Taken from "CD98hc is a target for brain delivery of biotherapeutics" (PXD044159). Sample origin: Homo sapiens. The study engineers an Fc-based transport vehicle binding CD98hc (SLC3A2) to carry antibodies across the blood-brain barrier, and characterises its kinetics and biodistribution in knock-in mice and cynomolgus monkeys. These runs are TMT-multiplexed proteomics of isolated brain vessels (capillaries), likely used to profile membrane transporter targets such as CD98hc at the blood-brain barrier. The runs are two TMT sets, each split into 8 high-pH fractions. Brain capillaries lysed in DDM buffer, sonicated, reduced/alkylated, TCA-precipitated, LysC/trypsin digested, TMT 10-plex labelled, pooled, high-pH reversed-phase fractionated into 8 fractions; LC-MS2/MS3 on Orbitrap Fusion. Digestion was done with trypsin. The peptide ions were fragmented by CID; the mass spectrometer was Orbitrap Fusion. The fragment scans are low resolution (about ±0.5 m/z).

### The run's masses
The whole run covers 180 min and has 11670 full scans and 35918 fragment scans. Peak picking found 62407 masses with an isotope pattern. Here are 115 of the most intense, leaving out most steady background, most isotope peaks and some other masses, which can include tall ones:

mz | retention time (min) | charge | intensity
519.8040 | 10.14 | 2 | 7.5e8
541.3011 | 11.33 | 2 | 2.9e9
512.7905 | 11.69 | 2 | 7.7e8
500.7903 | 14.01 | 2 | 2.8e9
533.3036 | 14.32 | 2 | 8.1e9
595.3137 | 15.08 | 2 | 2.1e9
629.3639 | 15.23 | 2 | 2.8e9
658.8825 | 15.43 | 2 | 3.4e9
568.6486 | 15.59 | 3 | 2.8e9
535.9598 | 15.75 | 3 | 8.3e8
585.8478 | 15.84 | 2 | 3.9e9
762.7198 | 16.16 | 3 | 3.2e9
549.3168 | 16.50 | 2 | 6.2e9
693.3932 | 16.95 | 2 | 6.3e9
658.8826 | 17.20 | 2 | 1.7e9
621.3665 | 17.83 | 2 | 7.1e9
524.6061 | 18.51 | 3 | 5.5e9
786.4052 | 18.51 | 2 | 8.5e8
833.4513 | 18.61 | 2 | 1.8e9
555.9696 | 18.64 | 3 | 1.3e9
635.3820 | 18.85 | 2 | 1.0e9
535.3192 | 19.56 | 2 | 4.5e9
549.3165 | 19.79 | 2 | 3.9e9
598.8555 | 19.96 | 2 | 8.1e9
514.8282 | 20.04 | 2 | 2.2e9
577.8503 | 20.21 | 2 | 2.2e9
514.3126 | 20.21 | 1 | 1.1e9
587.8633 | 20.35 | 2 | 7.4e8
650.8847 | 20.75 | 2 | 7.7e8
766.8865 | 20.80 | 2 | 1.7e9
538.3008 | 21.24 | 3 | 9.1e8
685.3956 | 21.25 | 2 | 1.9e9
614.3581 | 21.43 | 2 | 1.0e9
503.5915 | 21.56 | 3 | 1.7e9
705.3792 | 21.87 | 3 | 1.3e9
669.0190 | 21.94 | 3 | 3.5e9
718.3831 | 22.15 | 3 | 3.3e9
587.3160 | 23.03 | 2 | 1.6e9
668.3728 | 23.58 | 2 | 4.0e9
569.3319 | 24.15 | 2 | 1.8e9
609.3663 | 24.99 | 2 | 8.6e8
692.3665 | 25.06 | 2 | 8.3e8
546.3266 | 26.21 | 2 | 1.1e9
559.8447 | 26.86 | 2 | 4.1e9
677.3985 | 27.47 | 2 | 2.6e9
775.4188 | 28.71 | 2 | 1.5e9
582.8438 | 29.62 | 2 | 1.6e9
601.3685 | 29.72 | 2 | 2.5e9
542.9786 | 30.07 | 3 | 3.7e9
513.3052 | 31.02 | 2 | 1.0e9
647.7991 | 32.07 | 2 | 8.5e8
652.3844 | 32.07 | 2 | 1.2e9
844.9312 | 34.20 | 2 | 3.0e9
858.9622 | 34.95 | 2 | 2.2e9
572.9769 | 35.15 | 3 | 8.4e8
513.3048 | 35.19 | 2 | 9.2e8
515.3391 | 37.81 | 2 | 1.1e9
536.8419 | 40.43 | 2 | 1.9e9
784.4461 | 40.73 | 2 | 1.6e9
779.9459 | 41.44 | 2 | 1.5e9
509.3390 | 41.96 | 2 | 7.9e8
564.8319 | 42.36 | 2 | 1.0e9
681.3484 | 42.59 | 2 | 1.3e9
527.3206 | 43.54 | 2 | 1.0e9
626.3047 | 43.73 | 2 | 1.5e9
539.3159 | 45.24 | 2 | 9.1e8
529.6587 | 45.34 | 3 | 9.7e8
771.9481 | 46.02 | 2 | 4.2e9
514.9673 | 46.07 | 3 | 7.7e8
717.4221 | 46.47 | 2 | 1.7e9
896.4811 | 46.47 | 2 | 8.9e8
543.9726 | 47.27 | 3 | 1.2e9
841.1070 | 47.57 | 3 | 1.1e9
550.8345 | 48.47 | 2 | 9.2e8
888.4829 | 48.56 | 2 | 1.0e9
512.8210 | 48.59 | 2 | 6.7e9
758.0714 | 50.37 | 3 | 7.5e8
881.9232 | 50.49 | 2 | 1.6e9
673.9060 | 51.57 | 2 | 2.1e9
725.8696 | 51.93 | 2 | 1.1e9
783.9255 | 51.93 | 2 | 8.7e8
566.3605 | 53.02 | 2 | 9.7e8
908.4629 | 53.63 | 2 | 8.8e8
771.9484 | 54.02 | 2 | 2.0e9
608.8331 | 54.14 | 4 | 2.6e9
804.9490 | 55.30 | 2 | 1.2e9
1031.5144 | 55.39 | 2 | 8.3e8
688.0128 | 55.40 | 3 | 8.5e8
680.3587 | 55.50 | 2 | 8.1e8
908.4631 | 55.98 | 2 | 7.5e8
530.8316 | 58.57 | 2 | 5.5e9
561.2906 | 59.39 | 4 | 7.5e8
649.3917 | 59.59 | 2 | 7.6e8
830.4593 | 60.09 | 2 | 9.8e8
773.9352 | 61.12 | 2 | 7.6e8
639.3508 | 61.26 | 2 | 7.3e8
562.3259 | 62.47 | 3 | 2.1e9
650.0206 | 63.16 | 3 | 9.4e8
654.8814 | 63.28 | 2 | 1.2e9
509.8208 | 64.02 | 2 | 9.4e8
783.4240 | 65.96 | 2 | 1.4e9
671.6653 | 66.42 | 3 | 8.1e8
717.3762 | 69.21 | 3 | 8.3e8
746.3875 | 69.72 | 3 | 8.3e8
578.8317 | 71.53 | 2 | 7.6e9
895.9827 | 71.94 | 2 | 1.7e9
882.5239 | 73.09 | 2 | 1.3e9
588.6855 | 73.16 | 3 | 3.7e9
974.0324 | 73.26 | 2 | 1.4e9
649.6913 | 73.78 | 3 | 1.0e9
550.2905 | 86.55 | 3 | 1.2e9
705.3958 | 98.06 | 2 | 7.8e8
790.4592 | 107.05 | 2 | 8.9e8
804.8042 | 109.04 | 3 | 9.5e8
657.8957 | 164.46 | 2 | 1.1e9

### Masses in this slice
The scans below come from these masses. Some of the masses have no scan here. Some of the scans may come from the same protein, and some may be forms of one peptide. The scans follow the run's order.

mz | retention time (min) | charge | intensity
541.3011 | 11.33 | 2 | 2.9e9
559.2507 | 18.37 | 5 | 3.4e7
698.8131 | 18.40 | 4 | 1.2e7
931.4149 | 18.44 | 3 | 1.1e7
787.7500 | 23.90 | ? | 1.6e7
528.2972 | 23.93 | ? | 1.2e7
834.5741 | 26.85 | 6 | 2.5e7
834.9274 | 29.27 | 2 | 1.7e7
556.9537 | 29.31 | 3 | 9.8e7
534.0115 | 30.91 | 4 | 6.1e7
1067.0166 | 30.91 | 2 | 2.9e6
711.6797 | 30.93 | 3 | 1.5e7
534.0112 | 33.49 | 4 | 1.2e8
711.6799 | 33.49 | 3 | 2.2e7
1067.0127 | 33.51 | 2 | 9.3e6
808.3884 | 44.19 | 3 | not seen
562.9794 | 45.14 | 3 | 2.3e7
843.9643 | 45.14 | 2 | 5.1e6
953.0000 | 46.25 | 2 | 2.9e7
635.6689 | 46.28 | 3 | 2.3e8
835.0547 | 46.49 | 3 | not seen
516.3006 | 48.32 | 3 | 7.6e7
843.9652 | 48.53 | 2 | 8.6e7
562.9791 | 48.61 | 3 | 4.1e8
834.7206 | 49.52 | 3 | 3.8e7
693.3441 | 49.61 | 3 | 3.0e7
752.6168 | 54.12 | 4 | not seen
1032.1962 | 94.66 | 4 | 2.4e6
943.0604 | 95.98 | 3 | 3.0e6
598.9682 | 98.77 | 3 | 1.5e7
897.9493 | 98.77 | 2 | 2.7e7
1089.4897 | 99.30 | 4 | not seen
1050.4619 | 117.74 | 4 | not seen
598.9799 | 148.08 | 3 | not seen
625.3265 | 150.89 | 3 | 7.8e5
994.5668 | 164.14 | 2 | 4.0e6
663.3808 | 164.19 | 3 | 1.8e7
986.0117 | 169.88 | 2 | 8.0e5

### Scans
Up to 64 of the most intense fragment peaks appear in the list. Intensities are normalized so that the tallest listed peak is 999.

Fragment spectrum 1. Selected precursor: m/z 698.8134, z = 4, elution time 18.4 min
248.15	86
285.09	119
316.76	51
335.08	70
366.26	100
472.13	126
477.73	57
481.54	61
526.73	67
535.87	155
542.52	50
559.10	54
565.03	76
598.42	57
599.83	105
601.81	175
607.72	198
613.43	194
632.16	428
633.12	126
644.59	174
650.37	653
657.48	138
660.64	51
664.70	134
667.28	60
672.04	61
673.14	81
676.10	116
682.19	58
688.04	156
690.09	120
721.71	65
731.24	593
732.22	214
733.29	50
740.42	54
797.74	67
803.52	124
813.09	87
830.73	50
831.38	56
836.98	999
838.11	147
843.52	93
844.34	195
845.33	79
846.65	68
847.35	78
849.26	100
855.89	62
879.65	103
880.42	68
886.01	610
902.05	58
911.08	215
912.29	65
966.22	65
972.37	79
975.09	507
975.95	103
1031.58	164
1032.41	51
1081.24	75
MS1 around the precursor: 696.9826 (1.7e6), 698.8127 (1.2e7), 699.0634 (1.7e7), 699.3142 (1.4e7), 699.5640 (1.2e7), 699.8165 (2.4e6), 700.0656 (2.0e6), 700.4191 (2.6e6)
Ions assigned:
* 316.76 = y4²⁺
* 335.08 = y2
* 366.26 = y5²⁺
* 472.13 = y3
* 535.87 = b7²⁺ or b11³⁺
* 599.83 = b8²⁺
* 607.72 = b13³⁺
* 632.16 = y4
* 633.12 = y4 iso1
* 650.37 = b14³⁺
* 657.48 = b9²⁺
* 676.10 = y10²⁺
* 688.04 = b15³⁺
* 721.71 = b10²⁺
* 731.24 = y5
* 732.22 = y5 iso1
* 740.42 = y11²⁺
* 797.74 = y12²⁺
* 803.52 = b11²⁺
* 844.34 = y6
* 845.33 = y6 iso1
* 911.08 = b13²⁺
* 972.37 = y7
* 975.09 = b14²⁺
* 1031.58 = b15²⁺
* 1081.24 = b16²⁺
Shortlist:
1) [TMT6plex]-HFATSC[Carbamidomethyl]HQDEYSQQIVC[Carbamidomethyl]HC[Carbamidomethyl]R, near certain, 99%

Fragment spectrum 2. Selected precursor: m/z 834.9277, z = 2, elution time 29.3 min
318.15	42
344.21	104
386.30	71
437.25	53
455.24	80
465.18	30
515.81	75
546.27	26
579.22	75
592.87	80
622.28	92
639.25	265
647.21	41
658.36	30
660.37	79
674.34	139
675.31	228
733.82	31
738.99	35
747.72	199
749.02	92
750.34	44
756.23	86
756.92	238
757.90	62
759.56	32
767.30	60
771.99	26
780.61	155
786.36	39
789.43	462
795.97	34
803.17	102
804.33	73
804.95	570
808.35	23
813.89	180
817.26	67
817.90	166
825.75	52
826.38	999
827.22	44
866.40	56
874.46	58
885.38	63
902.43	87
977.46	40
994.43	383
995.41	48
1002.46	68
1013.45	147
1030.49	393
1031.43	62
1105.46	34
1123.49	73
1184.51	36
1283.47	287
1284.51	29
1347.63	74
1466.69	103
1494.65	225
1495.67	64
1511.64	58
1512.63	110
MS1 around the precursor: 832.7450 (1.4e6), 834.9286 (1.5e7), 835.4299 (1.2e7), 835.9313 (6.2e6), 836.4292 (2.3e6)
Ions assigned:
* 386.30 = b1
* 546.27 = b2
* 622.28 = y5-NH3
* 639.25 = y5
* 647.21 = a3
* 658.36 = b3-NH3
* 674.34 = b9²⁺
* 675.31 = b3
* 747.72 = b10²⁺
* 750.34 = y6-NH3
* 767.30 = y6
* 786.36 = b4-NH3
* 803.17 = b4
* 866.40 = y7
* 874.46 = a5
* 885.38 = b5-NH3
* 902.43 = b5
* 977.46 = y8-NH3
* 994.43 = y8
* 995.41 = y8 iso1
* 1002.46 = a6
* 1013.45 = b6-NH3
* 1030.49 = b6
* 1031.43 = b6 iso1
* 1105.46 = y9-H2O
* 1123.49 = y9
* 1184.51 = b8
* 1283.47 = y10
* 1284.51 = y10 iso1
* 1347.63 = b9
* 1466.69 = a10
* 1494.65 = b10
* 1495.67 = b10 iso1
Shortlist:
1) [TMT6plex]-RC[Carbamidomethyl]EQVQPGYFR, near certain, 99%

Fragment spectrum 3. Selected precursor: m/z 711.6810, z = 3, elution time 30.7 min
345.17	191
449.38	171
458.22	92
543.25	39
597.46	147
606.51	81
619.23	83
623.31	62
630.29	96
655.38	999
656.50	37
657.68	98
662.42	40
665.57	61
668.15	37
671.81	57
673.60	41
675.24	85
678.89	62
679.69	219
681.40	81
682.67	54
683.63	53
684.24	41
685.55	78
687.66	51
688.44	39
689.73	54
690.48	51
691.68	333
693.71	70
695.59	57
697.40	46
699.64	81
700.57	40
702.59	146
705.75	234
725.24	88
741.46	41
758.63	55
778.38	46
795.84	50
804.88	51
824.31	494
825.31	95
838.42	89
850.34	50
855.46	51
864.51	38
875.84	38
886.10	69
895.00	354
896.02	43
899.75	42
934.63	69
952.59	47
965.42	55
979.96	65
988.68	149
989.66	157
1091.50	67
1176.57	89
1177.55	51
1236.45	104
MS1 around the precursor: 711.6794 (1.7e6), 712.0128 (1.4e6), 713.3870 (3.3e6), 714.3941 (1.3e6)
Ions assigned:
* 345.17 = b1
* 449.38 = b5²⁺
* 458.22 = b2
* 543.25 = y4
* 619.23 = y11²⁺
* 630.29 = y5
* 655.38 = b9²⁺
* 705.75 = precursor-H2O³⁺
* 741.46 = b4
* 795.84 = b12²⁺
* 824.31 = y7
* 825.31 = y7 iso1
* 838.42 = y14²⁺
* 864.51 = b13²⁺
* 895.00 = y15²⁺
* 979.96 = b15²⁺
* 1176.57 = b8-H2O
* 1236.45 = y11
Shortlist:
1) [TMT6plex]-DLPWRPAEDGHSHAC[Carbamidomethyl]R, near certain, 99%

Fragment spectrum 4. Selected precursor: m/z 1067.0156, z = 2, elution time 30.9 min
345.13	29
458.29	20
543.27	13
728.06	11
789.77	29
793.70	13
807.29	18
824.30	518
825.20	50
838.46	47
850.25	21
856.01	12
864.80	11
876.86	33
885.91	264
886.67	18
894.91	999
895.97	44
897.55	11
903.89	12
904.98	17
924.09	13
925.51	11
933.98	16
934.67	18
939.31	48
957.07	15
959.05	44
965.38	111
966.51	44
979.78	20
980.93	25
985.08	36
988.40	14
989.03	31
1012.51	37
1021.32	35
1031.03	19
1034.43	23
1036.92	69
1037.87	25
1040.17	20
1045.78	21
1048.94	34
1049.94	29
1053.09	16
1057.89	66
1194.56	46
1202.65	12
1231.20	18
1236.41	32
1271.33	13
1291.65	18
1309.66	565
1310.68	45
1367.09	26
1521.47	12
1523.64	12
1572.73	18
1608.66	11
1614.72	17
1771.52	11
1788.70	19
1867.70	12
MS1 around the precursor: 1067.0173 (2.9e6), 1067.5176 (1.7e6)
Same neutral mass as scan 3, in a different charge state and at about the same time. Shared peaks include scan 3's b1, b2, y7, y11, y14²⁺ and y15²⁺.
Ions assigned:
* 345.13 = b1
* 458.29 = b2
* 789.77 = y13²⁺
* 824.30 = y7
* 825.20 = y7 iso1
* 838.46 = y14²⁺
* 885.91 = y15-H2O²⁺
* 894.91 = y15²⁺
* 939.31 = y8
* 1057.89 = precursor-H2O²⁺
* 1194.56 = b8
* 1236.41 = y11
* 1291.65 = b9-H2O
* 1309.66 = b9
* 1310.68 = b9 iso1
* 1572.73 = b12-H2O
Shortlist:
1) [TMT6plex]-DLPWRPAEDGHSHAC[Carbamidomethyl]R, near certain, 99%

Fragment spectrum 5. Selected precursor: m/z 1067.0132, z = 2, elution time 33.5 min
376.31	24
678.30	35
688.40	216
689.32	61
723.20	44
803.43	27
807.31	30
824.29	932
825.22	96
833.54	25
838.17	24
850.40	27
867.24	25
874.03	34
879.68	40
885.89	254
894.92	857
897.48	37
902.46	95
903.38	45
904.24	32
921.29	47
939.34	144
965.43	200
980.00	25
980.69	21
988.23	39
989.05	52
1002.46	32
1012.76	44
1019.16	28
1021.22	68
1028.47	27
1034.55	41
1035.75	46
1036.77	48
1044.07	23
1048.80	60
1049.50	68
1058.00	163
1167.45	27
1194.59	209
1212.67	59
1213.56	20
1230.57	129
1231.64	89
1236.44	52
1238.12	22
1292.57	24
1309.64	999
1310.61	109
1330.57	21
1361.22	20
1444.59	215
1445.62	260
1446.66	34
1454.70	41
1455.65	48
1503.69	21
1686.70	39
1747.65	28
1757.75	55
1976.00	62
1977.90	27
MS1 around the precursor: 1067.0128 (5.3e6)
The same precursor as scan 4, but 3 min later. The peaks in common include scan 4's b8, b9, y7, y8, y11 and y15²⁺.
Ions assigned:
* 807.31 = y7-NH3
* 824.29 = y7
* 825.22 = y7 iso1
* 885.89 = y15-H2O²⁺
* 894.92 = y15²⁺
* 897.48 = b5
* 921.29 = y8-H2O
* 939.34 = y8
* 1058.00 = precursor-H2O²⁺
* 1194.59 = b8
* 1236.44 = y11
* 1292.57 = b9-NH3
* 1309.64 = b9
* 1310.61 = b9 iso1
* 1503.69 = b11
Shortlist:
1) [TMT6plex]-DLPWRPAEDGHSHAC[Carbamidomethyl]R, very likely, 90%

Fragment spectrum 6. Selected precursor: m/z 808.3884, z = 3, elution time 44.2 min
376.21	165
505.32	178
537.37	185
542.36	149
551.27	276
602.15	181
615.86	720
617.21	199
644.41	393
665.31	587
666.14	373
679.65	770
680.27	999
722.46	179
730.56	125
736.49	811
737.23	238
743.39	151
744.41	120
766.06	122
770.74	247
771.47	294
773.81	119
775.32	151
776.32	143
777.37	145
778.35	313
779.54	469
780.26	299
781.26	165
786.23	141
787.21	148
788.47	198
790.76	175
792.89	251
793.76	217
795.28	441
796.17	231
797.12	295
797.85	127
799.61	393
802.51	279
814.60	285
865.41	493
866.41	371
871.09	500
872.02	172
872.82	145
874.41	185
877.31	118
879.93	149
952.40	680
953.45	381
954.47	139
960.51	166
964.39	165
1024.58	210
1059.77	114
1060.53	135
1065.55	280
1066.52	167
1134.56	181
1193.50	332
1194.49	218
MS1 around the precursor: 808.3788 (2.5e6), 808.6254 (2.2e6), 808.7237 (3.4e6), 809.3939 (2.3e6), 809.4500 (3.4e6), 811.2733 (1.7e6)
Ions assigned:
* 376.21 = y1
* 505.32 = y2
* 551.27 = b7²⁺
* 615.86 = b8²⁺
* 644.41 = b9²⁺
* 665.31 = y3
* 680.27 = b10²⁺
* 730.56 = y11²⁺
* 736.49 = b11²⁺
* 770.74 = b12-H2O²⁺
* 773.81 = y12²⁺
* 778.35 = y4
* 779.54 = b12²⁺
* 802.51 = precursor-H2O³⁺
* 865.41 = y5
* 871.09 = b14-H2O²⁺
* 877.31 = b5
* 879.93 = b14²⁺
* 952.40 = y6
* 953.45 = y6 iso1
* 964.39 = b6
* 1024.58 = b16²⁺ or y16-H2O²⁺
* 1065.55 = y7
* 1066.52 = y7 iso1
* 1193.50 = y9
* 1194.49 = y9 iso1
Shortlist:
1) [TMT6plex]-QAC[Carbamidomethyl]QC[Carbamidomethyl]SHEGALSSLC[Carbamidomethyl]EK[TMT6plex], near certain, 99%

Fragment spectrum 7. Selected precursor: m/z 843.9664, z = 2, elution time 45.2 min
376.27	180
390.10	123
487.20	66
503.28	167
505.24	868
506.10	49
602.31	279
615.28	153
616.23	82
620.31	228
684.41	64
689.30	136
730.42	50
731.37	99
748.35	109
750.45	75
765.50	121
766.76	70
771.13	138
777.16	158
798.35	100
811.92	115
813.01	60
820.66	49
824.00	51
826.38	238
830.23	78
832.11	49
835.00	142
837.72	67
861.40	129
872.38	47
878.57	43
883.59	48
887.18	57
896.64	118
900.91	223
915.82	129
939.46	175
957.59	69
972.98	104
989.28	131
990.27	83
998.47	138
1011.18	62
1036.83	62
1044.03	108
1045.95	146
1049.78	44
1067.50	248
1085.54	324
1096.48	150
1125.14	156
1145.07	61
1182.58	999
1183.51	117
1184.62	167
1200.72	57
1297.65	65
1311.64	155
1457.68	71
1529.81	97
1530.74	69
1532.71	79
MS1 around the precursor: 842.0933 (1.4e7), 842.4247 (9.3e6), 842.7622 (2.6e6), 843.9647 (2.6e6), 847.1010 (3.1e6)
Ions assigned:
* 376.27 = y1
* 390.10 = b1
* 487.20 = y2-H2O
* 503.28 = b2
* 505.24 = y2
* 506.10 = y2 iso1
* 602.31 = b3
* 620.31 = y3
* 689.30 = b4
* 730.42 = y4-H2O
* 731.37 = y4-NH3
* 748.35 = y4
* 826.38 = b5
* 835.00 = precursor-H2O²⁺
* 861.40 = y5
* 939.46 = b6
* 998.47 = y6
* 1067.50 = b7
* 1085.54 = y7
* 1182.58 = b8
* 1183.51 = b8 iso1
* 1184.62 = y8
* 1297.65 = y9
* 1311.64 = b9
Shortlist:
1) [TMT6plex]-C[Carbamidomethyl]IVSHLQDEK[TMT6plex], near certain, 99%

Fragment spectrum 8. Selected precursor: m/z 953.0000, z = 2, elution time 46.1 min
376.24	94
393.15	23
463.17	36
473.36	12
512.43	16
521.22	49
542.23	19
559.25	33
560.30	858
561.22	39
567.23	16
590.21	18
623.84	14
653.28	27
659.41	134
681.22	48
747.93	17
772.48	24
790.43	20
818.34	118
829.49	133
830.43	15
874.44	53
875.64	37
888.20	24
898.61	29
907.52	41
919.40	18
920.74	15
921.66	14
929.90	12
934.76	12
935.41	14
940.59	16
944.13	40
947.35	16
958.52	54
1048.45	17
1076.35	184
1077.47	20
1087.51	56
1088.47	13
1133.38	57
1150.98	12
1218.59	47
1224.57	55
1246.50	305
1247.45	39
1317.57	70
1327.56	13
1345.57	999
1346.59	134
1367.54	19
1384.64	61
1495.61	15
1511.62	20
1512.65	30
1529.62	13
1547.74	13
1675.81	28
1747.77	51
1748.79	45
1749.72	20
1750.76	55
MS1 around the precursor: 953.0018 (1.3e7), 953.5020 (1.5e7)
Ions assigned:
* 376.24 = y1
* 393.15 = b1
* 463.17 = y2
* 521.22 = b2
* 560.30 = y3
* 561.22 = y3 iso1
* 653.28 = a3
* 659.41 = y4
* 681.22 = b3
* 772.48 = y5
* 818.34 = b4
* 829.49 = y6
* 830.43 = y6 iso1
* 944.13 = precursor-H2O²⁺
* 947.35 = b5
* 958.52 = y7
* 1076.35 = b6
* 1077.47 = b6 iso1
* 1087.51 = y8
* 1088.47 = y8 iso1
* 1133.38 = b7
* 1218.59 = a8
* 1224.57 = y9
* 1246.50 = b8
* 1247.45 = b8 iso1
* 1317.57 = a9
* 1327.56 = b9-H2O
* 1345.57 = b9
* 1346.59 = b9 iso1
* 1384.64 = y10
* 1511.62 = b11-H2O
* 1529.62 = b11
Shortlist:
1) [TMT6plex]-YQC[Carbamidomethyl]HEEGLVPSK[TMT6plex], near certain, 99%

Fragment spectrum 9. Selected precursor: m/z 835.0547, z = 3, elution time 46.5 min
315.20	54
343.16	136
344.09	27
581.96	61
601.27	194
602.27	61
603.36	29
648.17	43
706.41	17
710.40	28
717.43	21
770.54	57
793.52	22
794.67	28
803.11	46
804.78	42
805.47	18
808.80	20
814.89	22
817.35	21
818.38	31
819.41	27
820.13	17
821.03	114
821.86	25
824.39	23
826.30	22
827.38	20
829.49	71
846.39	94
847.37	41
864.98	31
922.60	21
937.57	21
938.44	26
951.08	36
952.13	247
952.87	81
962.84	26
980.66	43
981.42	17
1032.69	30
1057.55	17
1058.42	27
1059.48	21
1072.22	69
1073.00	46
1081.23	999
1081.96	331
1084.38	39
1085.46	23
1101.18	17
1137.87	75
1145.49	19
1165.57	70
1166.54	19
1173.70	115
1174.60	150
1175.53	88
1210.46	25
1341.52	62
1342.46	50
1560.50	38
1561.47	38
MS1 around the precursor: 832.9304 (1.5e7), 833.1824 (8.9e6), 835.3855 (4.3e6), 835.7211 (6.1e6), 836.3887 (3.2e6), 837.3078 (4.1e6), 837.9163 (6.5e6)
Ions assigned:
* 315.20 = a1
* 343.16 = b1
* 581.96 = b8²⁺
* 601.27 = y6
* 602.27 = y6 iso1
* 710.40 = b10²⁺
* 717.43 = b5
* 846.39 = b6
* 847.37 = b6 iso1
* 922.60 = y16²⁺
* 951.08 = y17²⁺
* 952.13 = b14²⁺
* 980.66 = b15²⁺
* 1032.69 = y18²⁺
* 1081.23 = y19²⁺
* 1084.38 = y10
* 1085.46 = y10 iso1
* 1341.52 = y12
* 1342.46 = y12 iso1
Shortlist:
1) [TMT6plex]-LPYGGQ[Deamidated]C[Carbamidomethyl]RPC[Carbamidomethyl]PC[Carbamidomethyl]PEGPGSQR, near certain, 98%

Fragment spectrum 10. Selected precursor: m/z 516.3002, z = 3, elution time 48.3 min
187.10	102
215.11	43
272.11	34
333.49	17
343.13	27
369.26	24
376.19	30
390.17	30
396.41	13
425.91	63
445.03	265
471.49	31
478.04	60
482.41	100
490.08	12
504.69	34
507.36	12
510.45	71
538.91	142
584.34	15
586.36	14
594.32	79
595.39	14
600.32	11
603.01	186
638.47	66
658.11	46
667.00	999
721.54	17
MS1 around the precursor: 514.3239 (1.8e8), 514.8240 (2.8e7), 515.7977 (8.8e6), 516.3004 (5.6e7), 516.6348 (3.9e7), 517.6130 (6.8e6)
Ions assigned:
* 187.10 = a2
* 215.11 = b2
* 272.11 = b3
* 343.13 = b4
* 369.26 = y4²⁺
* 376.19 = y1
* 445.03 = y10³⁺
* 482.41 = y6²⁺
* 510.45 = precursor-H2O³⁺
* 538.91 = y7²⁺
* 584.34 = b6
* 600.32 = y3
* 603.01 = y8²⁺
* 638.47 = y9²⁺
* 667.00 = y10²⁺
Shortlist:
1) DVGAQILLHSHK[TMT6plex], near certain, 99%

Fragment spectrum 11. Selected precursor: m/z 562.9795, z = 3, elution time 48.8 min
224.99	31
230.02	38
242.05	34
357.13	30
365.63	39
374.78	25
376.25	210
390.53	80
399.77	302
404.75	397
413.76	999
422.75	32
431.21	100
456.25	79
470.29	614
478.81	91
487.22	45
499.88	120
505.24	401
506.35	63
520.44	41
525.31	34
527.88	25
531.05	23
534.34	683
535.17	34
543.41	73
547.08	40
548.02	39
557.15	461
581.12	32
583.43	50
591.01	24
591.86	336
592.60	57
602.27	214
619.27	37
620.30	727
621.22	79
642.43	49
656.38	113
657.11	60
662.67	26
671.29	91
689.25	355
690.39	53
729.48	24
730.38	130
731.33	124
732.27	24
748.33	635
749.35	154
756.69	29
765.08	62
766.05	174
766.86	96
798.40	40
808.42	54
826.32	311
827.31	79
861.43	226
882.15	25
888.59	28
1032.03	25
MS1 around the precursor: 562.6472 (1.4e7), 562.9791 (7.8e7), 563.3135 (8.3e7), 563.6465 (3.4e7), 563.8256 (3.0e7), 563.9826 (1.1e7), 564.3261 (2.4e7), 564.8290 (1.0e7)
The same neutral mass as scan 7, at another charge, but 4 min later. The peaks in common include that scan's b3, b4, b5, y1, y2, y3, y4 and y5.
Ions assigned:
* 376.25 = y1
* 404.75 = b5-H2O²⁺
* 413.76 = b5²⁺
* 431.21 = y5²⁺
* 470.29 = b6²⁺
* 487.22 = y2-H2O
* 499.88 = y6²⁺
* 505.24 = y2
* 506.35 = y2 iso1
* 534.34 = b7²⁺
* 543.41 = y7²⁺
* 557.15 = precursor-H2O³⁺
* 591.86 = b8²⁺
* 602.27 = b3
* 620.30 = y3
* 621.22 = y3 iso1
* 656.38 = b9²⁺
* 671.29 = b4-H2O
* 689.25 = b4
* 690.39 = b4 iso1
* 730.38 = y4-H2O
* 748.33 = y4
* 749.35 = y4 iso1
* 808.42 = b5-H2O
* 826.32 = b5
* 827.31 = b5 iso1
* 861.43 = y5
Shortlist:
1) [TMT6plex]-C[Carbamidomethyl]IVSHLQDEK[TMT6plex], near certain, 99%

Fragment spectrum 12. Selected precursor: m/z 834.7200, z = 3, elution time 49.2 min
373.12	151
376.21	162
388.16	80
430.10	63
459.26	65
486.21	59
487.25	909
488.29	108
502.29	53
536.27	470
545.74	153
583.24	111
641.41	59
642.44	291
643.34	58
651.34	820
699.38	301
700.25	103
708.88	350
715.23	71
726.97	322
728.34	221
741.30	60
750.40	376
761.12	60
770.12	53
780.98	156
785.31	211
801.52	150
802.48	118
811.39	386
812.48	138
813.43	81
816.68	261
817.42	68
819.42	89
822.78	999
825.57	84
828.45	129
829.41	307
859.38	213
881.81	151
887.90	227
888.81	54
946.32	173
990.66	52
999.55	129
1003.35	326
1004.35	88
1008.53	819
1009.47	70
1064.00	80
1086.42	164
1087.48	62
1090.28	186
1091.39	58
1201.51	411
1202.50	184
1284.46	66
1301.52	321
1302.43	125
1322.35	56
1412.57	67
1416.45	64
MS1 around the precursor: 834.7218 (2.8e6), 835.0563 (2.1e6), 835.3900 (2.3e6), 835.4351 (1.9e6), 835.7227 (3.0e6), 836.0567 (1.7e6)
Ions assigned:
* 376.21 = y1
* 388.16 = b2
* 430.10 = y4²⁺
* 459.26 = a3
* 487.25 = b3
* 488.29 = b3 iso1
* 502.29 = y6²⁺
* 536.27 = y2
* 545.74 = y7²⁺
* 641.41 = b5
* 642.44 = y9-H2O²⁺
* 651.34 = y9²⁺
* 699.38 = y3
* 700.25 = y3 iso1
* 708.88 = y10²⁺
* 728.34 = b6
* 741.30 = b13-H2O²⁺
* 750.40 = b13²⁺
* 811.39 = b7-H2O
* 812.48 = b7-H2O iso1
* 822.78 = b15²⁺
* 828.45 = y12-H2O²⁺
* 829.41 = b7
* 859.38 = y4
* 887.90 = y13²⁺
* 946.32 = y5
* 999.55 = y16-H2O²⁺
* 1003.35 = y6
* 1004.35 = y6 iso1
* 1008.53 = y16²⁺
* 1064.00 = b18²⁺
* 1086.42 = b9
* 1087.48 = b9 iso1
* 1090.28 = y7
* 1091.39 = y7 iso1
* 1201.51 = b10
* 1202.50 = b10 iso1
* 1284.46 = y9-NH3
* 1301.52 = y9
* 1302.43 = y9 iso1
* 1412.57 = b12
* 1416.45 = y10
Shortlist:
1) [TMT6plex]-GTVPGSTPC[Carbamidomethyl]DPNSGSC[Carbamidomethyl]YC[Carbamidomethyl]K[TMT6plex], near certain, 99%

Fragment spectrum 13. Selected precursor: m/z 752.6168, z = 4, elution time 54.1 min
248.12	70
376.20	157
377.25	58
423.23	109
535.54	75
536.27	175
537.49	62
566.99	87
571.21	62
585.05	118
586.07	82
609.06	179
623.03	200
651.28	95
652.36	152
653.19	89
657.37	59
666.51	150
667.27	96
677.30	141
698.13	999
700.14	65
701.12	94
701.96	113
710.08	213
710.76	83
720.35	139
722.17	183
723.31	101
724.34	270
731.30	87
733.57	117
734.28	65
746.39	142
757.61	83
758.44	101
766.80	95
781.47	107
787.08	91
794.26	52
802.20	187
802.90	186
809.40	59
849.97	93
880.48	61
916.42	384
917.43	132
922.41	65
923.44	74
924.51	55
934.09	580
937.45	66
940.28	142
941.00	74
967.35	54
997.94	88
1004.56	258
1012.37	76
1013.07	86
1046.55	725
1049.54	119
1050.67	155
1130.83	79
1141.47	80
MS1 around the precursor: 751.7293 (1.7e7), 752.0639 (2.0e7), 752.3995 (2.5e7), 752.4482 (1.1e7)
Ions assigned:
* 376.20 = y1
* 536.27 = y2
* 677.30 = b4
* 698.13 = y18³⁺
* 710.08 = b20³⁺
* 720.35 = a5
* 724.34 = b13²⁺
* 781.47 = y12²⁺
* 809.40 = y4
* 849.97 = y13²⁺
* 880.48 = y5
* 916.42 = b7
* 917.43 = b7 iso1
* 934.09 = y15²⁺
* 937.45 = y6
* 967.35 = b18²⁺
* 997.94 = y17²⁺
* 1046.55 = y18²⁺
* 1130.83 = y20²⁺
* 1141.47 = b10
Shortlist:
1) [TMT6plex]-ASEC[Carbamidomethyl]APAPGAPAHAEGMVHGAC[Carbamidomethyl]IC[Carbamidomethyl]K[TMT6plex], near certain, 99%

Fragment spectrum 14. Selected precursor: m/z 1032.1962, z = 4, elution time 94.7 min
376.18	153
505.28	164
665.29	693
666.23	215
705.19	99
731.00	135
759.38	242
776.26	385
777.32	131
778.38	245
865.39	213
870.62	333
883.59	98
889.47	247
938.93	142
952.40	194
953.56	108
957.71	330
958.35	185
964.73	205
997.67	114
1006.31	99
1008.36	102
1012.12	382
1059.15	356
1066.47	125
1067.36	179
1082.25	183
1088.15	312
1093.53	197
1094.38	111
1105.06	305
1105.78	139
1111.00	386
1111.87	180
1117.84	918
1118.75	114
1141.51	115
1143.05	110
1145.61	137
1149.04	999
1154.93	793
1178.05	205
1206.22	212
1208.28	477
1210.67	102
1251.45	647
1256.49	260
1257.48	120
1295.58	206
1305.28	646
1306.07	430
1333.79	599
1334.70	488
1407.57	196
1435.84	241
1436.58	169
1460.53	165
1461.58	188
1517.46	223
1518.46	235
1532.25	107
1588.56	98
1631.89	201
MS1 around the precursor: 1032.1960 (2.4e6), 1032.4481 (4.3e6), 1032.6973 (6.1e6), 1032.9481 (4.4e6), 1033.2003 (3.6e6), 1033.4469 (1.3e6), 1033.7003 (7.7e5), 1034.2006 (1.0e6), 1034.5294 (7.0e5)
Compared with scan 6, the neutral mass is about 1702.61 Da heavier. Shared peaks include that scan's y1, y2, y3, y4, y5 and y6.
Ions assigned:
* 376.18 = y1
* 505.28 = y2
* 665.29 = y3
* 666.23 = y3 iso1
* 705.19 = b5
* 731.00 = b12²⁺
* 759.38 = b13²⁺
* 776.26 = b6
* 777.32 = b6 iso1
* 778.38 = y4
* 865.39 = y5
* 870.62 = y21³⁺
* 889.47 = y22³⁺
* 952.40 = y6
* 953.56 = y6 iso1
* 957.71 = y24³⁺
* 958.35 = b17-NH3²⁺ or b17-H2O²⁺
* 1012.12 = y25³⁺
* 1059.15 = b28³⁺
* 1066.47 = b19²⁺ or y26³⁺
* 1093.53 = b9
* 1094.38 = b9 iso1
* 1117.84 = y28³⁺
* 1206.22 = y19²⁺
* 1210.67 = b21²⁺
* 1256.49 = b10 or y20²⁺
* 1305.28 = y21²⁺
* 1333.79 = y22²⁺ or b23²⁺
* 1407.57 = y23²⁺
* 1435.84 = y24²⁺
* 1460.53 = b12
* 1461.58 = b12 iso1
* 1517.46 = b13 or y25²⁺
Shortlist:
1) RC[Carbamidomethyl]DLC[Carbamidomethyl]APGYYGFGPTGC[Carbamidomethyl]QAC[Carbamidomethyl]QC[Carbamidomethyl]SHEGALSSLC[Carbamidomethyl]EK[TMT6plex], near certain, 99%

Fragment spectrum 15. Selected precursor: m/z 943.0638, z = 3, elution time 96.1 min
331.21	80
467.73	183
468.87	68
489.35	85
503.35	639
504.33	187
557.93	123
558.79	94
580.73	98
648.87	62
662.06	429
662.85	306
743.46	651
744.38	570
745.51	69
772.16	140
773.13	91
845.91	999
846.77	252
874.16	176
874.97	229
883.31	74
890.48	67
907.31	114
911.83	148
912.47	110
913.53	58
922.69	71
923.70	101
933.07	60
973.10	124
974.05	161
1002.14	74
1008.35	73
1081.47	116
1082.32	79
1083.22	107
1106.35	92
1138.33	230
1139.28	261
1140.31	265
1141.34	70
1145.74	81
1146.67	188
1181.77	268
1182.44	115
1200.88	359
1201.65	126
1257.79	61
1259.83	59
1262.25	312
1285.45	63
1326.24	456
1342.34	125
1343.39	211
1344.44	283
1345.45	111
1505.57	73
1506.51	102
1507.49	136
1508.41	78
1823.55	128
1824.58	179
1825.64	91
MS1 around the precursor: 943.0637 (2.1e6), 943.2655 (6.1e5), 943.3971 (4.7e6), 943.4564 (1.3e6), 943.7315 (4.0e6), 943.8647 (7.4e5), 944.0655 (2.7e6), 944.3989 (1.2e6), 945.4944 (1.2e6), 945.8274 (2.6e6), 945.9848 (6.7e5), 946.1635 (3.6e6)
Ions assigned:
* 331.21 = b3²⁺
* 467.73 = b5²⁺
* 503.35 = b6²⁺
* 580.73 = b8²⁺
* 662.06 = b9²⁺
* 743.46 = b10²⁺
* 772.16 = b11²⁺
* 874.16 = b13²⁺
* 883.31 = y7
* 922.69 = b14²⁺
* 973.10 = b15²⁺
* 1081.47 = y9 or b17²⁺
* 1138.33 = y10
* 1145.74 = b18²⁺
* 1285.45 = y11
* 1342.34 = y12
* 1505.57 = y13
Shortlist:
1) [TMT6plex]-RC[Carbamidomethyl]DLC[Carbamidomethyl]APGYYGFGPTGC[Carbamidomethyl]QAC[Carbamidomethyl]QC[Carbamidomethyl], near certain, 99%

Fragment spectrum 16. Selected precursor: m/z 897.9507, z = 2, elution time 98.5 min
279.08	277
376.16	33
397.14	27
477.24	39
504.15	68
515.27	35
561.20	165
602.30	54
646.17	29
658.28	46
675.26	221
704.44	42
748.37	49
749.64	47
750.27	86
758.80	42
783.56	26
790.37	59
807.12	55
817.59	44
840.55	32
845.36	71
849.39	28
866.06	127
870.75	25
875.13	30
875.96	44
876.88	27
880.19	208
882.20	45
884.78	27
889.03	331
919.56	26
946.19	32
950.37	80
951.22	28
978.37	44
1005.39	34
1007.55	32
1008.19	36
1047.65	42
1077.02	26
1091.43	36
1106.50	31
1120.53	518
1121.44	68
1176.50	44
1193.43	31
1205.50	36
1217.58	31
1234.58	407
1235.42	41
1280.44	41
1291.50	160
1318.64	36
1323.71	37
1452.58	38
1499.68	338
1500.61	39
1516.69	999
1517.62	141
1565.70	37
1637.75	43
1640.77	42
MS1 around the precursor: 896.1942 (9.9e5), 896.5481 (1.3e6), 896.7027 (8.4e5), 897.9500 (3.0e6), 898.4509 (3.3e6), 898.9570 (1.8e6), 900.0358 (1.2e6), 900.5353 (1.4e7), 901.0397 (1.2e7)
Ions assigned:
* 279.08 = y2
* 504.15 = y4
* 515.27 = b3
* 561.20 = y5
* 602.30 = b4
* 658.28 = y6-NH3
* 675.26 = y6
* 790.37 = b6
* 845.36 = y8
* 889.03 = precursor-H2O²⁺
* 950.37 = b7
* 951.22 = b7 iso1
* 1005.39 = y9
* 1007.55 = b8
* 1106.50 = y10
* 1120.53 = b9
* 1121.44 = b9 iso1
* 1176.50 = y11-NH3
* 1193.43 = y11
* 1217.58 = b10-NH3
* 1234.58 = b10
* 1235.42 = b10 iso1
* 1280.44 = y12
* 1291.50 = b11
* 1452.58 = y14
* 1499.68 = b13-NH3
* 1500.61 = b13-NH3 iso1
* 1516.69 = b13
* 1517.62 = b13 iso1
Shortlist:
1) [TMT6plex]-LTASSTC[Carbamidomethyl]GLNGPQPY, near certain, 99%

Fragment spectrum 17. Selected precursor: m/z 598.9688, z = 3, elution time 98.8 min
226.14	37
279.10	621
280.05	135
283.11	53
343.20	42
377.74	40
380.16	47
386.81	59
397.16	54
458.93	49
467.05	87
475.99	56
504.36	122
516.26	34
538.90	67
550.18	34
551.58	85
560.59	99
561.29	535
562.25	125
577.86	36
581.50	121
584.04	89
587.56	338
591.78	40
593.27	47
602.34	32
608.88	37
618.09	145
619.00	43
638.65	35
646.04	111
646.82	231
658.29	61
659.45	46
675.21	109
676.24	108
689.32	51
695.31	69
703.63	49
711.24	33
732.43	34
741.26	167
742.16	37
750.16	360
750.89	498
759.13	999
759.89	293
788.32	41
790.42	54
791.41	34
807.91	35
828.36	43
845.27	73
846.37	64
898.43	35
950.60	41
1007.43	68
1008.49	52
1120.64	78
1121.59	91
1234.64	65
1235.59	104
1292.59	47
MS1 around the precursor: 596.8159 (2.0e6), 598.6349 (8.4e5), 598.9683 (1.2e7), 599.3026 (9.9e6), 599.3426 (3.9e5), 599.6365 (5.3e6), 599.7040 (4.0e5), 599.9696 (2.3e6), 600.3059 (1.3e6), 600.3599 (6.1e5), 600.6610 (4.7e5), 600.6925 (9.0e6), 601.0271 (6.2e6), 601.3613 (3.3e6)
The same neutral mass as scan 16, in a different charge state and at about the same time. The peaks in common include that scan's b7, b8, b9, b10, y2, y5, y6 and y8.
Ions assigned:
* 279.10 = y2
* 343.20 = b1
* 467.05 = b7-H2O²⁺
* 504.36 = y4 or b8²⁺
* 560.59 = b9²⁺
* 561.29 = y5
* 562.25 = y5 iso1
* 602.34 = b4
* 618.09 = b10²⁺
* 646.82 = b11²⁺
* 658.29 = y6-NH3
* 675.21 = y6
* 689.32 = b5
* 750.16 = b13-H2O²⁺
* 759.13 = b13²⁺
* 788.32 = y7
* 790.42 = b6
* 791.41 = b6 iso1
* 845.27 = y8
* 950.60 = b7
* 1007.43 = b8
* 1008.49 = b8 iso1
* 1120.64 = b9
* 1234.64 = b10
Shortlist:
1) [TMT6plex]-LTASSTC[Carbamidomethyl]GLNGPQPY, near certain, 99%

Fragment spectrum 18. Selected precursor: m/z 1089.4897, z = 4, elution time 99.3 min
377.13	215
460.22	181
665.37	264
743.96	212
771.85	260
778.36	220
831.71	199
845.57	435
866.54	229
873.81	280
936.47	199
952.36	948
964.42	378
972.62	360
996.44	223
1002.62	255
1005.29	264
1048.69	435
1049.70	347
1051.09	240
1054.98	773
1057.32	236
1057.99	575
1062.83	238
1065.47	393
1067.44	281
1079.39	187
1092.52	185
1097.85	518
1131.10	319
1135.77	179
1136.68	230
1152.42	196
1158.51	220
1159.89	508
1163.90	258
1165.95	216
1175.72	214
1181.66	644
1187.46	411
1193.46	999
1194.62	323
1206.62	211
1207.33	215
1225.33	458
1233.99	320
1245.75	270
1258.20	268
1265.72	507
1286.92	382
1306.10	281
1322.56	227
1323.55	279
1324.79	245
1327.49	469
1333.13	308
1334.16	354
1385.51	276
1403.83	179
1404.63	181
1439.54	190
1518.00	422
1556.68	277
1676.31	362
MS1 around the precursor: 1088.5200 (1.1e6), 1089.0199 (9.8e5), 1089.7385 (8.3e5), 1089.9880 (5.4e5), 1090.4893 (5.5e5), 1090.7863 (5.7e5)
Relative to scan 14, this peptide measures about 229.17 Da heavier. Recurring here: scan 14's y3, y4 and y6. Shifted by that mass, divided by the ion's charge: scan 14's b6 to 1005.29, b12²⁺ to 845.57, b13²⁺ to 873.81.
Ions assigned:
* 665.37 = y3
* 771.85 = b11²⁺
* 778.36 = y4
* 845.57 = b12²⁺
* 873.81 = b13²⁺
* 952.36 = y6
* 1005.29 = b6
* 1054.98 = b25³⁺
* 1065.47 = y7
* 1097.85 = y17²⁺
* 1136.68 = y8 or b18-H2O²⁺
* 1193.46 = y9
* 1194.62 = y9 iso1
* 1322.56 = y10 or b9
* 1327.49 = b33³⁺
* 1439.54 = b23-H2O²⁺
Shortlist:
1) [TMT6plex]-RC[Carbamidomethyl]DLC[Carbamidomethyl]APGYYGFGPTGC[Carbamidomethyl]QAC[Carbamidomethyl]QC[Carbamidomethyl]SHEGALSSLC[Carbamidomethyl]EK[TMT6plex], near certain, 99%

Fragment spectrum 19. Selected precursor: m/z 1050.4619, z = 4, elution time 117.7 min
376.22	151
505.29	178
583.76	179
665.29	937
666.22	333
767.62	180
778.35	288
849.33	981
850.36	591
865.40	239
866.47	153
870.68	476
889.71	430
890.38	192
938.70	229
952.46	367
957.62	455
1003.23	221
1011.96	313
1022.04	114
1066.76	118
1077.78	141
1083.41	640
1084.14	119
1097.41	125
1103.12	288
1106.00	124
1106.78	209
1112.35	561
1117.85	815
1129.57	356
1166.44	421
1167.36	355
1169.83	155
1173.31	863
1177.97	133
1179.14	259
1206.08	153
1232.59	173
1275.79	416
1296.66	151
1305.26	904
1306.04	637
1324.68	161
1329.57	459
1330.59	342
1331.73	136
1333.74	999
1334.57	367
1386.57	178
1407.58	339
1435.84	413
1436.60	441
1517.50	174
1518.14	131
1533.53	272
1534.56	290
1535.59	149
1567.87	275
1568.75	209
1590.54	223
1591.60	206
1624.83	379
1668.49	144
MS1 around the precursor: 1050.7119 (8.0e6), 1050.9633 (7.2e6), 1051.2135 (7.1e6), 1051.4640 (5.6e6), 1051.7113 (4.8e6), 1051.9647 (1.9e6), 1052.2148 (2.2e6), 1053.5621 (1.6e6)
Against scan 14, the neutral mass is about 73.06 Da heavier. Shared peaks include scan 14's y19²⁺, y21²⁺, y21³⁺, y22³⁺, y23²⁺, y24²⁺, y24³⁺ and y25³⁺. Moved by the same mass: scan 14's b6 to 849.33 (b5 here), b9 to 1166.44 (b8 here), b12 to 1533.53 (b11 here).
Ions assigned:
* 376.22 = y1
* 505.29 = y2
* 583.76 = b8²⁺
* 665.29 = y3
* 666.22 = y3 iso1
* 778.35 = y4
* 849.33 = b5
* 850.36 = b5 iso1
* 865.40 = y5
* 866.47 = y5 iso1
* 870.68 = y21³⁺
* 889.71 = y22³⁺
* 938.70 = y23³⁺
* 952.46 = y6
* 957.62 = y24³⁺
* 1011.96 = y25³⁺
* 1097.41 = y17²⁺
* 1103.12 = b18²⁺
* 1166.44 = b8
* 1167.36 = b8 iso1
* 1177.97 = y18²⁺
* 1206.08 = y19²⁺
* 1305.26 = y21²⁺
* 1324.68 = y22-H2O²⁺
* 1329.57 = b9
* 1330.59 = b9 iso1
* 1333.74 = y22²⁺
* 1386.57 = b10
* 1407.58 = y23²⁺
* 1435.84 = y24²⁺
* 1517.50 = y25²⁺
* 1533.53 = b11
* 1534.56 = b11 iso1
* 1567.87 = b26²⁺
Shortlist:
1) [TMT6plex]-C[Carbamidomethyl]DLC[Carbamidomethyl]APGYYGFGPTGC[Carbamidomethyl]QAC[Carbamidomethyl]QC[Carbamidomethyl]SHEGALSSLC[Carbamidomethyl]EK[TMT6plex], near certain, 99%

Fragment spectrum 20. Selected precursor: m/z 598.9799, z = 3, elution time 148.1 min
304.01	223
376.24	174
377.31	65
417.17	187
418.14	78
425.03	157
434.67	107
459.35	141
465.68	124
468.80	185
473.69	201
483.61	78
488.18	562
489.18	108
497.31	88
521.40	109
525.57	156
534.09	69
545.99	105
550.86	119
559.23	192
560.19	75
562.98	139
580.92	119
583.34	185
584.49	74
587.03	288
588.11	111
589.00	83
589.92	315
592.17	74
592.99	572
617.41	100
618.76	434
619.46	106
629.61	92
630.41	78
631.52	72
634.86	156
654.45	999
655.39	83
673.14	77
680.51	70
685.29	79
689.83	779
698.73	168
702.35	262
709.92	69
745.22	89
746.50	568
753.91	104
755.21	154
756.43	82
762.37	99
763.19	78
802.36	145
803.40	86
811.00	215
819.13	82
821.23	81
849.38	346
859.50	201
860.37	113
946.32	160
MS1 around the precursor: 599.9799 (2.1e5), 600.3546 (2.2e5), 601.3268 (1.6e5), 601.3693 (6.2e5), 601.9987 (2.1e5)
Ions assigned:
* 304.01 = y2
* 417.17 = y3
* 473.69 = y10²⁺
* 488.18 = y4
* 489.18 = y4 iso1
* 497.31 = b7²⁺
* 559.23 = y5
* 560.19 = y5 iso1
* 583.34 = b9²⁺
* 592.99 = precursor-H2O³⁺
* 618.76 = b10²⁺
* 654.45 = b11²⁺
* 689.83 = b12²⁺
* 702.35 = b4
* 745.22 = y7
* 746.50 = b13²⁺
* 802.36 = y8
* 803.40 = y8 iso1
* 811.00 = b14²⁺
* 849.38 = b5
* 946.32 = y10
Shortlist:
1) [TMT6plex]-VLEMFSGGDAAALER, near certain, 99%

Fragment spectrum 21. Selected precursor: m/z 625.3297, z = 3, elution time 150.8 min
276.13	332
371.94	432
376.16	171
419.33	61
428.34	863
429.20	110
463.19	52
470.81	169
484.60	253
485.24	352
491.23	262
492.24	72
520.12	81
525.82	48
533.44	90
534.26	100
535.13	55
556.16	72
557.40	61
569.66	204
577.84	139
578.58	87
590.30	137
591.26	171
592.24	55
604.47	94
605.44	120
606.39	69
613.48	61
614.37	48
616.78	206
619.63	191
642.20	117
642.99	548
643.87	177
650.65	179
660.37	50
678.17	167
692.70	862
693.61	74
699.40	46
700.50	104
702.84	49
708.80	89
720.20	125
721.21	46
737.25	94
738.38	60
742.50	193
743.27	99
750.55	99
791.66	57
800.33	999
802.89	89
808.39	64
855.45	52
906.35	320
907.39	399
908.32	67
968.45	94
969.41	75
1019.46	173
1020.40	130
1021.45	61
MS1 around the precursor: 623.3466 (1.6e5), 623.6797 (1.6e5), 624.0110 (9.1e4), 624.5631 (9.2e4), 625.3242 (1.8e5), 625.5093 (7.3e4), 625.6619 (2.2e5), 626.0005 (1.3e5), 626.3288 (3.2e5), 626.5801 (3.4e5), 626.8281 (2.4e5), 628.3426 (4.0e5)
Ions assigned:
* 276.13 = y2
* 371.94 = b4²⁺
* 428.34 = b5²⁺
* 485.24 = b6²⁺
* 520.12 = y4
* 577.84 = b7²⁺
* 591.26 = y5
* 592.24 = y5 iso1
* 605.44 = b3
* 619.63 = precursor-H2O³⁺
* 642.20 = b8²⁺
* 678.17 = b9²⁺
* 692.70 = y11²⁺
* 720.20 = y6
* 721.21 = y6 iso1
* 742.50 = b10²⁺ or b4
* 800.33 = b11²⁺
* 855.45 = b5
* 906.35 = y7
* 968.45 = b6
* 1019.46 = y8
* 1020.40 = y8 iso1
Shortlist:
1) [TMT6plex]-FLDHLIWEAEDTR, near certain, 99%

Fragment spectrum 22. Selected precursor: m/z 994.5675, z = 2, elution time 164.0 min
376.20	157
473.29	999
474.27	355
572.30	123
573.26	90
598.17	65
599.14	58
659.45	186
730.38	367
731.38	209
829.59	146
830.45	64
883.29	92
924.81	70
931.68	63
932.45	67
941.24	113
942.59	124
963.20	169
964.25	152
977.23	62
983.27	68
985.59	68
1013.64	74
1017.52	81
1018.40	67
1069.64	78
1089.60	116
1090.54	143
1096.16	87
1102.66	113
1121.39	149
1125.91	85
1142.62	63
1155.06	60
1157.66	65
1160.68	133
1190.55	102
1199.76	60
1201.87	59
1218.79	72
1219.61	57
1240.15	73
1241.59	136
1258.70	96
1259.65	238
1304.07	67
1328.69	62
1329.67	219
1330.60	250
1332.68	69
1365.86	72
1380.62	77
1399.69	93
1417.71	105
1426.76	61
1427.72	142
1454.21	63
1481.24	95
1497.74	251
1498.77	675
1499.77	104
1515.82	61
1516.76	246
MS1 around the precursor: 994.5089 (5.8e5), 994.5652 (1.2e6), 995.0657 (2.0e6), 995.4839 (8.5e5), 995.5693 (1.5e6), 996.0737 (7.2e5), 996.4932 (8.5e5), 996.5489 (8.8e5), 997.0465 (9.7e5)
Ions assigned:
* 376.20 = y1
* 473.29 = y2
* 474.27 = y2 iso1
* 572.30 = y3
* 659.45 = y4
* 730.38 = y5
* 731.38 = y5 iso1
* 829.59 = y6
* 830.45 = y6 iso1
* 942.59 = y7
* 985.59 = precursor-H2O²⁺
* 1089.60 = y8
* 1142.62 = b10-NH3
* 1218.79 = y9
* 1219.61 = y9 iso1
* 1241.59 = b11-NH3
* 1258.70 = b11
* 1329.67 = b12
* 1399.69 = b13-NH3
* 1497.74 = b14-H2O
* 1498.77 = b14-NH3
* 1499.77 = b14-NH3 iso1
* 1515.82 = b14
Shortlist:
1) LQEGQTLEFLVASVPK[TMT6plex], near certain, 99%

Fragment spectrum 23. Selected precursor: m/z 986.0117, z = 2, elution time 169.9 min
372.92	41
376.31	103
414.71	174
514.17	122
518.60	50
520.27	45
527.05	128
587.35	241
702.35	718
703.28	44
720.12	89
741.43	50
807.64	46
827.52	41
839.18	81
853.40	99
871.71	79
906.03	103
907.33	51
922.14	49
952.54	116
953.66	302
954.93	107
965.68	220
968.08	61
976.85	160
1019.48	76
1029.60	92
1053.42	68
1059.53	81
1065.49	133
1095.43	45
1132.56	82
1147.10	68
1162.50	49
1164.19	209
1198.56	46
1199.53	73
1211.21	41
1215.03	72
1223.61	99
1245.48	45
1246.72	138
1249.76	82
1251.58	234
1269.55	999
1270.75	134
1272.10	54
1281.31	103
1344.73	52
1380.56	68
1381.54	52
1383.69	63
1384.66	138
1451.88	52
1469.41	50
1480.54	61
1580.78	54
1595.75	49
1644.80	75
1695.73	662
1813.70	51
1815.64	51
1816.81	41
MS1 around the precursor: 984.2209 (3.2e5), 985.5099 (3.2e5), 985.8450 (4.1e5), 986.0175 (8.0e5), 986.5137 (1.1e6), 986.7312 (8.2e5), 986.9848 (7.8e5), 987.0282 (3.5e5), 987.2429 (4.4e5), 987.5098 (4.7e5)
Relative to scan 21, the neutral mass is about 97.04 Da heavier. The peaks in common include scan 21's y4, y6, y7 and y8. Shifted by that mass: scan 21's b3 to 702.35 (b4 here), b5 to 952.54 (b6 here), b6 to 1065.49 (b7 here).
Ions assigned:
* 520.27 = y4
* 587.35 = b3
* 702.35 = b4
* 720.12 = y6
* 839.18 = b5
* 906.03 = y7
* 952.54 = b6
* 976.85 = precursor-H2O²⁺
* 1019.48 = y8
* 1065.49 = b7
* 1132.56 = y9
* 1223.61 = a8
* 1251.58 = b8
* 1269.55 = y10
* 1380.56 = b9
* 1381.54 = b9 iso1
* 1384.66 = y11
* 1451.88 = b10
* 1480.54 = y12-NH3
* 1580.78 = b11
* 1644.80 = y13
* 1695.73 = b12
Shortlist:
1) [TMT6plex]-PFLDHLIWEAEDTR, near certain, 99%

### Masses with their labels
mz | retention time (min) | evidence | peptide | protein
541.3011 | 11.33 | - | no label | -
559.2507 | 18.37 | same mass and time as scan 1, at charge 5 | [TMT6plex]-HFATSC[Carbamidomethyl]HQDEYSQQIVC[Carbamidomethyl]HC[Carbamidomethyl]R | LAMB2
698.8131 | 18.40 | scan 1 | [TMT6plex]-HFATSC[Carbamidomethyl]HQDEYSQQIVC[Carbamidomethyl]HC[Carbamidomethyl]R | LAMB2
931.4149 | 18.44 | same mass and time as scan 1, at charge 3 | [TMT6plex]-HFATSC[Carbamidomethyl]HQDEYSQQIVC[Carbamidomethyl]HC[Carbamidomethyl]R | LAMB2
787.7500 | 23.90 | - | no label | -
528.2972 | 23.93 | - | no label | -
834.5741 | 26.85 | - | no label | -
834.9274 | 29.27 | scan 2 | [TMT6plex]-RC[Carbamidomethyl]EQVQPGYFR | LAMB2
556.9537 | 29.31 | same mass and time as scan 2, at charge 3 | [TMT6plex]-RC[Carbamidomethyl]EQVQPGYFR | LAMB2
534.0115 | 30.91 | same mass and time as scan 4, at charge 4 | [TMT6plex]-DLPWRPAEDGHSHAC[Carbamidomethyl]R | LAMB2
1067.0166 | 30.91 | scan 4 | [TMT6plex]-DLPWRPAEDGHSHAC[Carbamidomethyl]R | LAMB2
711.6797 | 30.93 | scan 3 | [TMT6plex]-DLPWRPAEDGHSHAC[Carbamidomethyl]R | LAMB2
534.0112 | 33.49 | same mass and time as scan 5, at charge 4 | [TMT6plex]-DLPWRPAEDGHSHAC[Carbamidomethyl]R | LAMB2
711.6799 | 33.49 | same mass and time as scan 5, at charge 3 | [TMT6plex]-DLPWRPAEDGHSHAC[Carbamidomethyl]R | LAMB2
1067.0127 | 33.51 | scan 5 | [TMT6plex]-DLPWRPAEDGHSHAC[Carbamidomethyl]R | LAMB2
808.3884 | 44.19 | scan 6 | [TMT6plex]-QAC[Carbamidomethyl]QC[Carbamidomethyl]SHEGALSSLC[Carbamidomethyl]EK[TMT6plex] | LAMB2
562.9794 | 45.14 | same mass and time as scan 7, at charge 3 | [TMT6plex]-C[Carbamidomethyl]IVSHLQDEK[TMT6plex] | LAMB2
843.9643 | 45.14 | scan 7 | [TMT6plex]-C[Carbamidomethyl]IVSHLQDEK[TMT6plex] | LAMB2
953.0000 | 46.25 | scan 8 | [TMT6plex]-YQC[Carbamidomethyl]HEEGLVPSK[TMT6plex] | LAMB2
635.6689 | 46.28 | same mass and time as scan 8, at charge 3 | [TMT6plex]-YQC[Carbamidomethyl]HEEGLVPSK[TMT6plex] | LAMB2
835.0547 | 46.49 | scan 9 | [TMT6plex]-LPYGGQ[Deamidated]C[Carbamidomethyl]RPC[Carbamidomethyl]PC[Carbamidomethyl]PEGPGSQR | LAMB2
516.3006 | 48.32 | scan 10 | DVGAQILLHSHK[TMT6plex] | CNDP2
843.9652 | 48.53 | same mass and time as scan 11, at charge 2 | [TMT6plex]-C[Carbamidomethyl]IVSHLQDEK[TMT6plex] | LAMB2
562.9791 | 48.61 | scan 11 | [TMT6plex]-C[Carbamidomethyl]IVSHLQDEK[TMT6plex] | LAMB2
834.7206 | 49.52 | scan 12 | [TMT6plex]-GTVPGSTPC[Carbamidomethyl]DPNSGSC[Carbamidomethyl]YC[Carbamidomethyl]K[TMT6plex] | LAMB2
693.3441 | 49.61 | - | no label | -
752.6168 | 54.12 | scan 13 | [TMT6plex]-ASEC[Carbamidomethyl]APAPGAPAHAEGMVHGAC[Carbamidomethyl]IC[Carbamidomethyl]K[TMT6plex] | LAMB2
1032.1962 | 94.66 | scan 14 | RC[Carbamidomethyl]DLC[Carbamidomethyl]APGYYGFGPTGC[Carbamidomethyl]QAC[Carbamidomethyl]QC[Carbamidomethyl]SHEGALSSLC[Carbamidomethyl]EK[TMT6plex] | LAMB2
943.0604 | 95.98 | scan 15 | [TMT6plex]-RC[Carbamidomethyl]DLC[Carbamidomethyl]APGYYGFGPTGC[Carbamidomethyl]QAC[Carbamidomethyl]QC[Carbamidomethyl] | LAMB2
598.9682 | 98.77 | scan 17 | [TMT6plex]-LTASSTC[Carbamidomethyl]GLNGPQPY | LAMB2
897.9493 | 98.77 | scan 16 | [TMT6plex]-LTASSTC[Carbamidomethyl]GLNGPQPY | LAMB2
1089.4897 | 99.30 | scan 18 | [TMT6plex]-RC[Carbamidomethyl]DLC[Carbamidomethyl]APGYYGFGPTGC[Carbamidomethyl]QAC[Carbamidomethyl]QC[Carbamidomethyl]SHEGALSSLC[Carbamidomethyl]EK[TMT6plex] | LAMB2
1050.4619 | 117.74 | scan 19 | [TMT6plex]-C[Carbamidomethyl]DLC[Carbamidomethyl]APGYYGFGPTGC[Carbamidomethyl]QAC[Carbamidomethyl]QC[Carbamidomethyl]SHEGALSSLC[Carbamidomethyl]EK[TMT6plex] | LAMB2
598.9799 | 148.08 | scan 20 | [TMT6plex]-VLEMFSGGDAAALER | LAMB2
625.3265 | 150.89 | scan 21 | [TMT6plex]-FLDHLIWEAEDTR | LAMB2
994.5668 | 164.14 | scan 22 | LQEGQTLEFLVASVPK[TMT6plex] | LAMB2
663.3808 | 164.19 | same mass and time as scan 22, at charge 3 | LQEGQTLEFLVASVPK[TMT6plex] | LAMB2
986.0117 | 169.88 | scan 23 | [TMT6plex]-PFLDHLIWEAEDTR | LAMB2

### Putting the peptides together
- Scans 1, 2, 3, 4, 5, 6, 7, 8, 9, 11, 12, 13, 14, 15, 16, 17, 18, 19, 20, 21, 22 and 23: 17 peptides of Laminin subunit beta-2 (LAMB2, P55268). These scans cover residues 62-86, 289-313, 330-345, 476-494, 551-575, 602-617, 726-740, 747-758, 812-845 and 918-957 of its 1798 residues.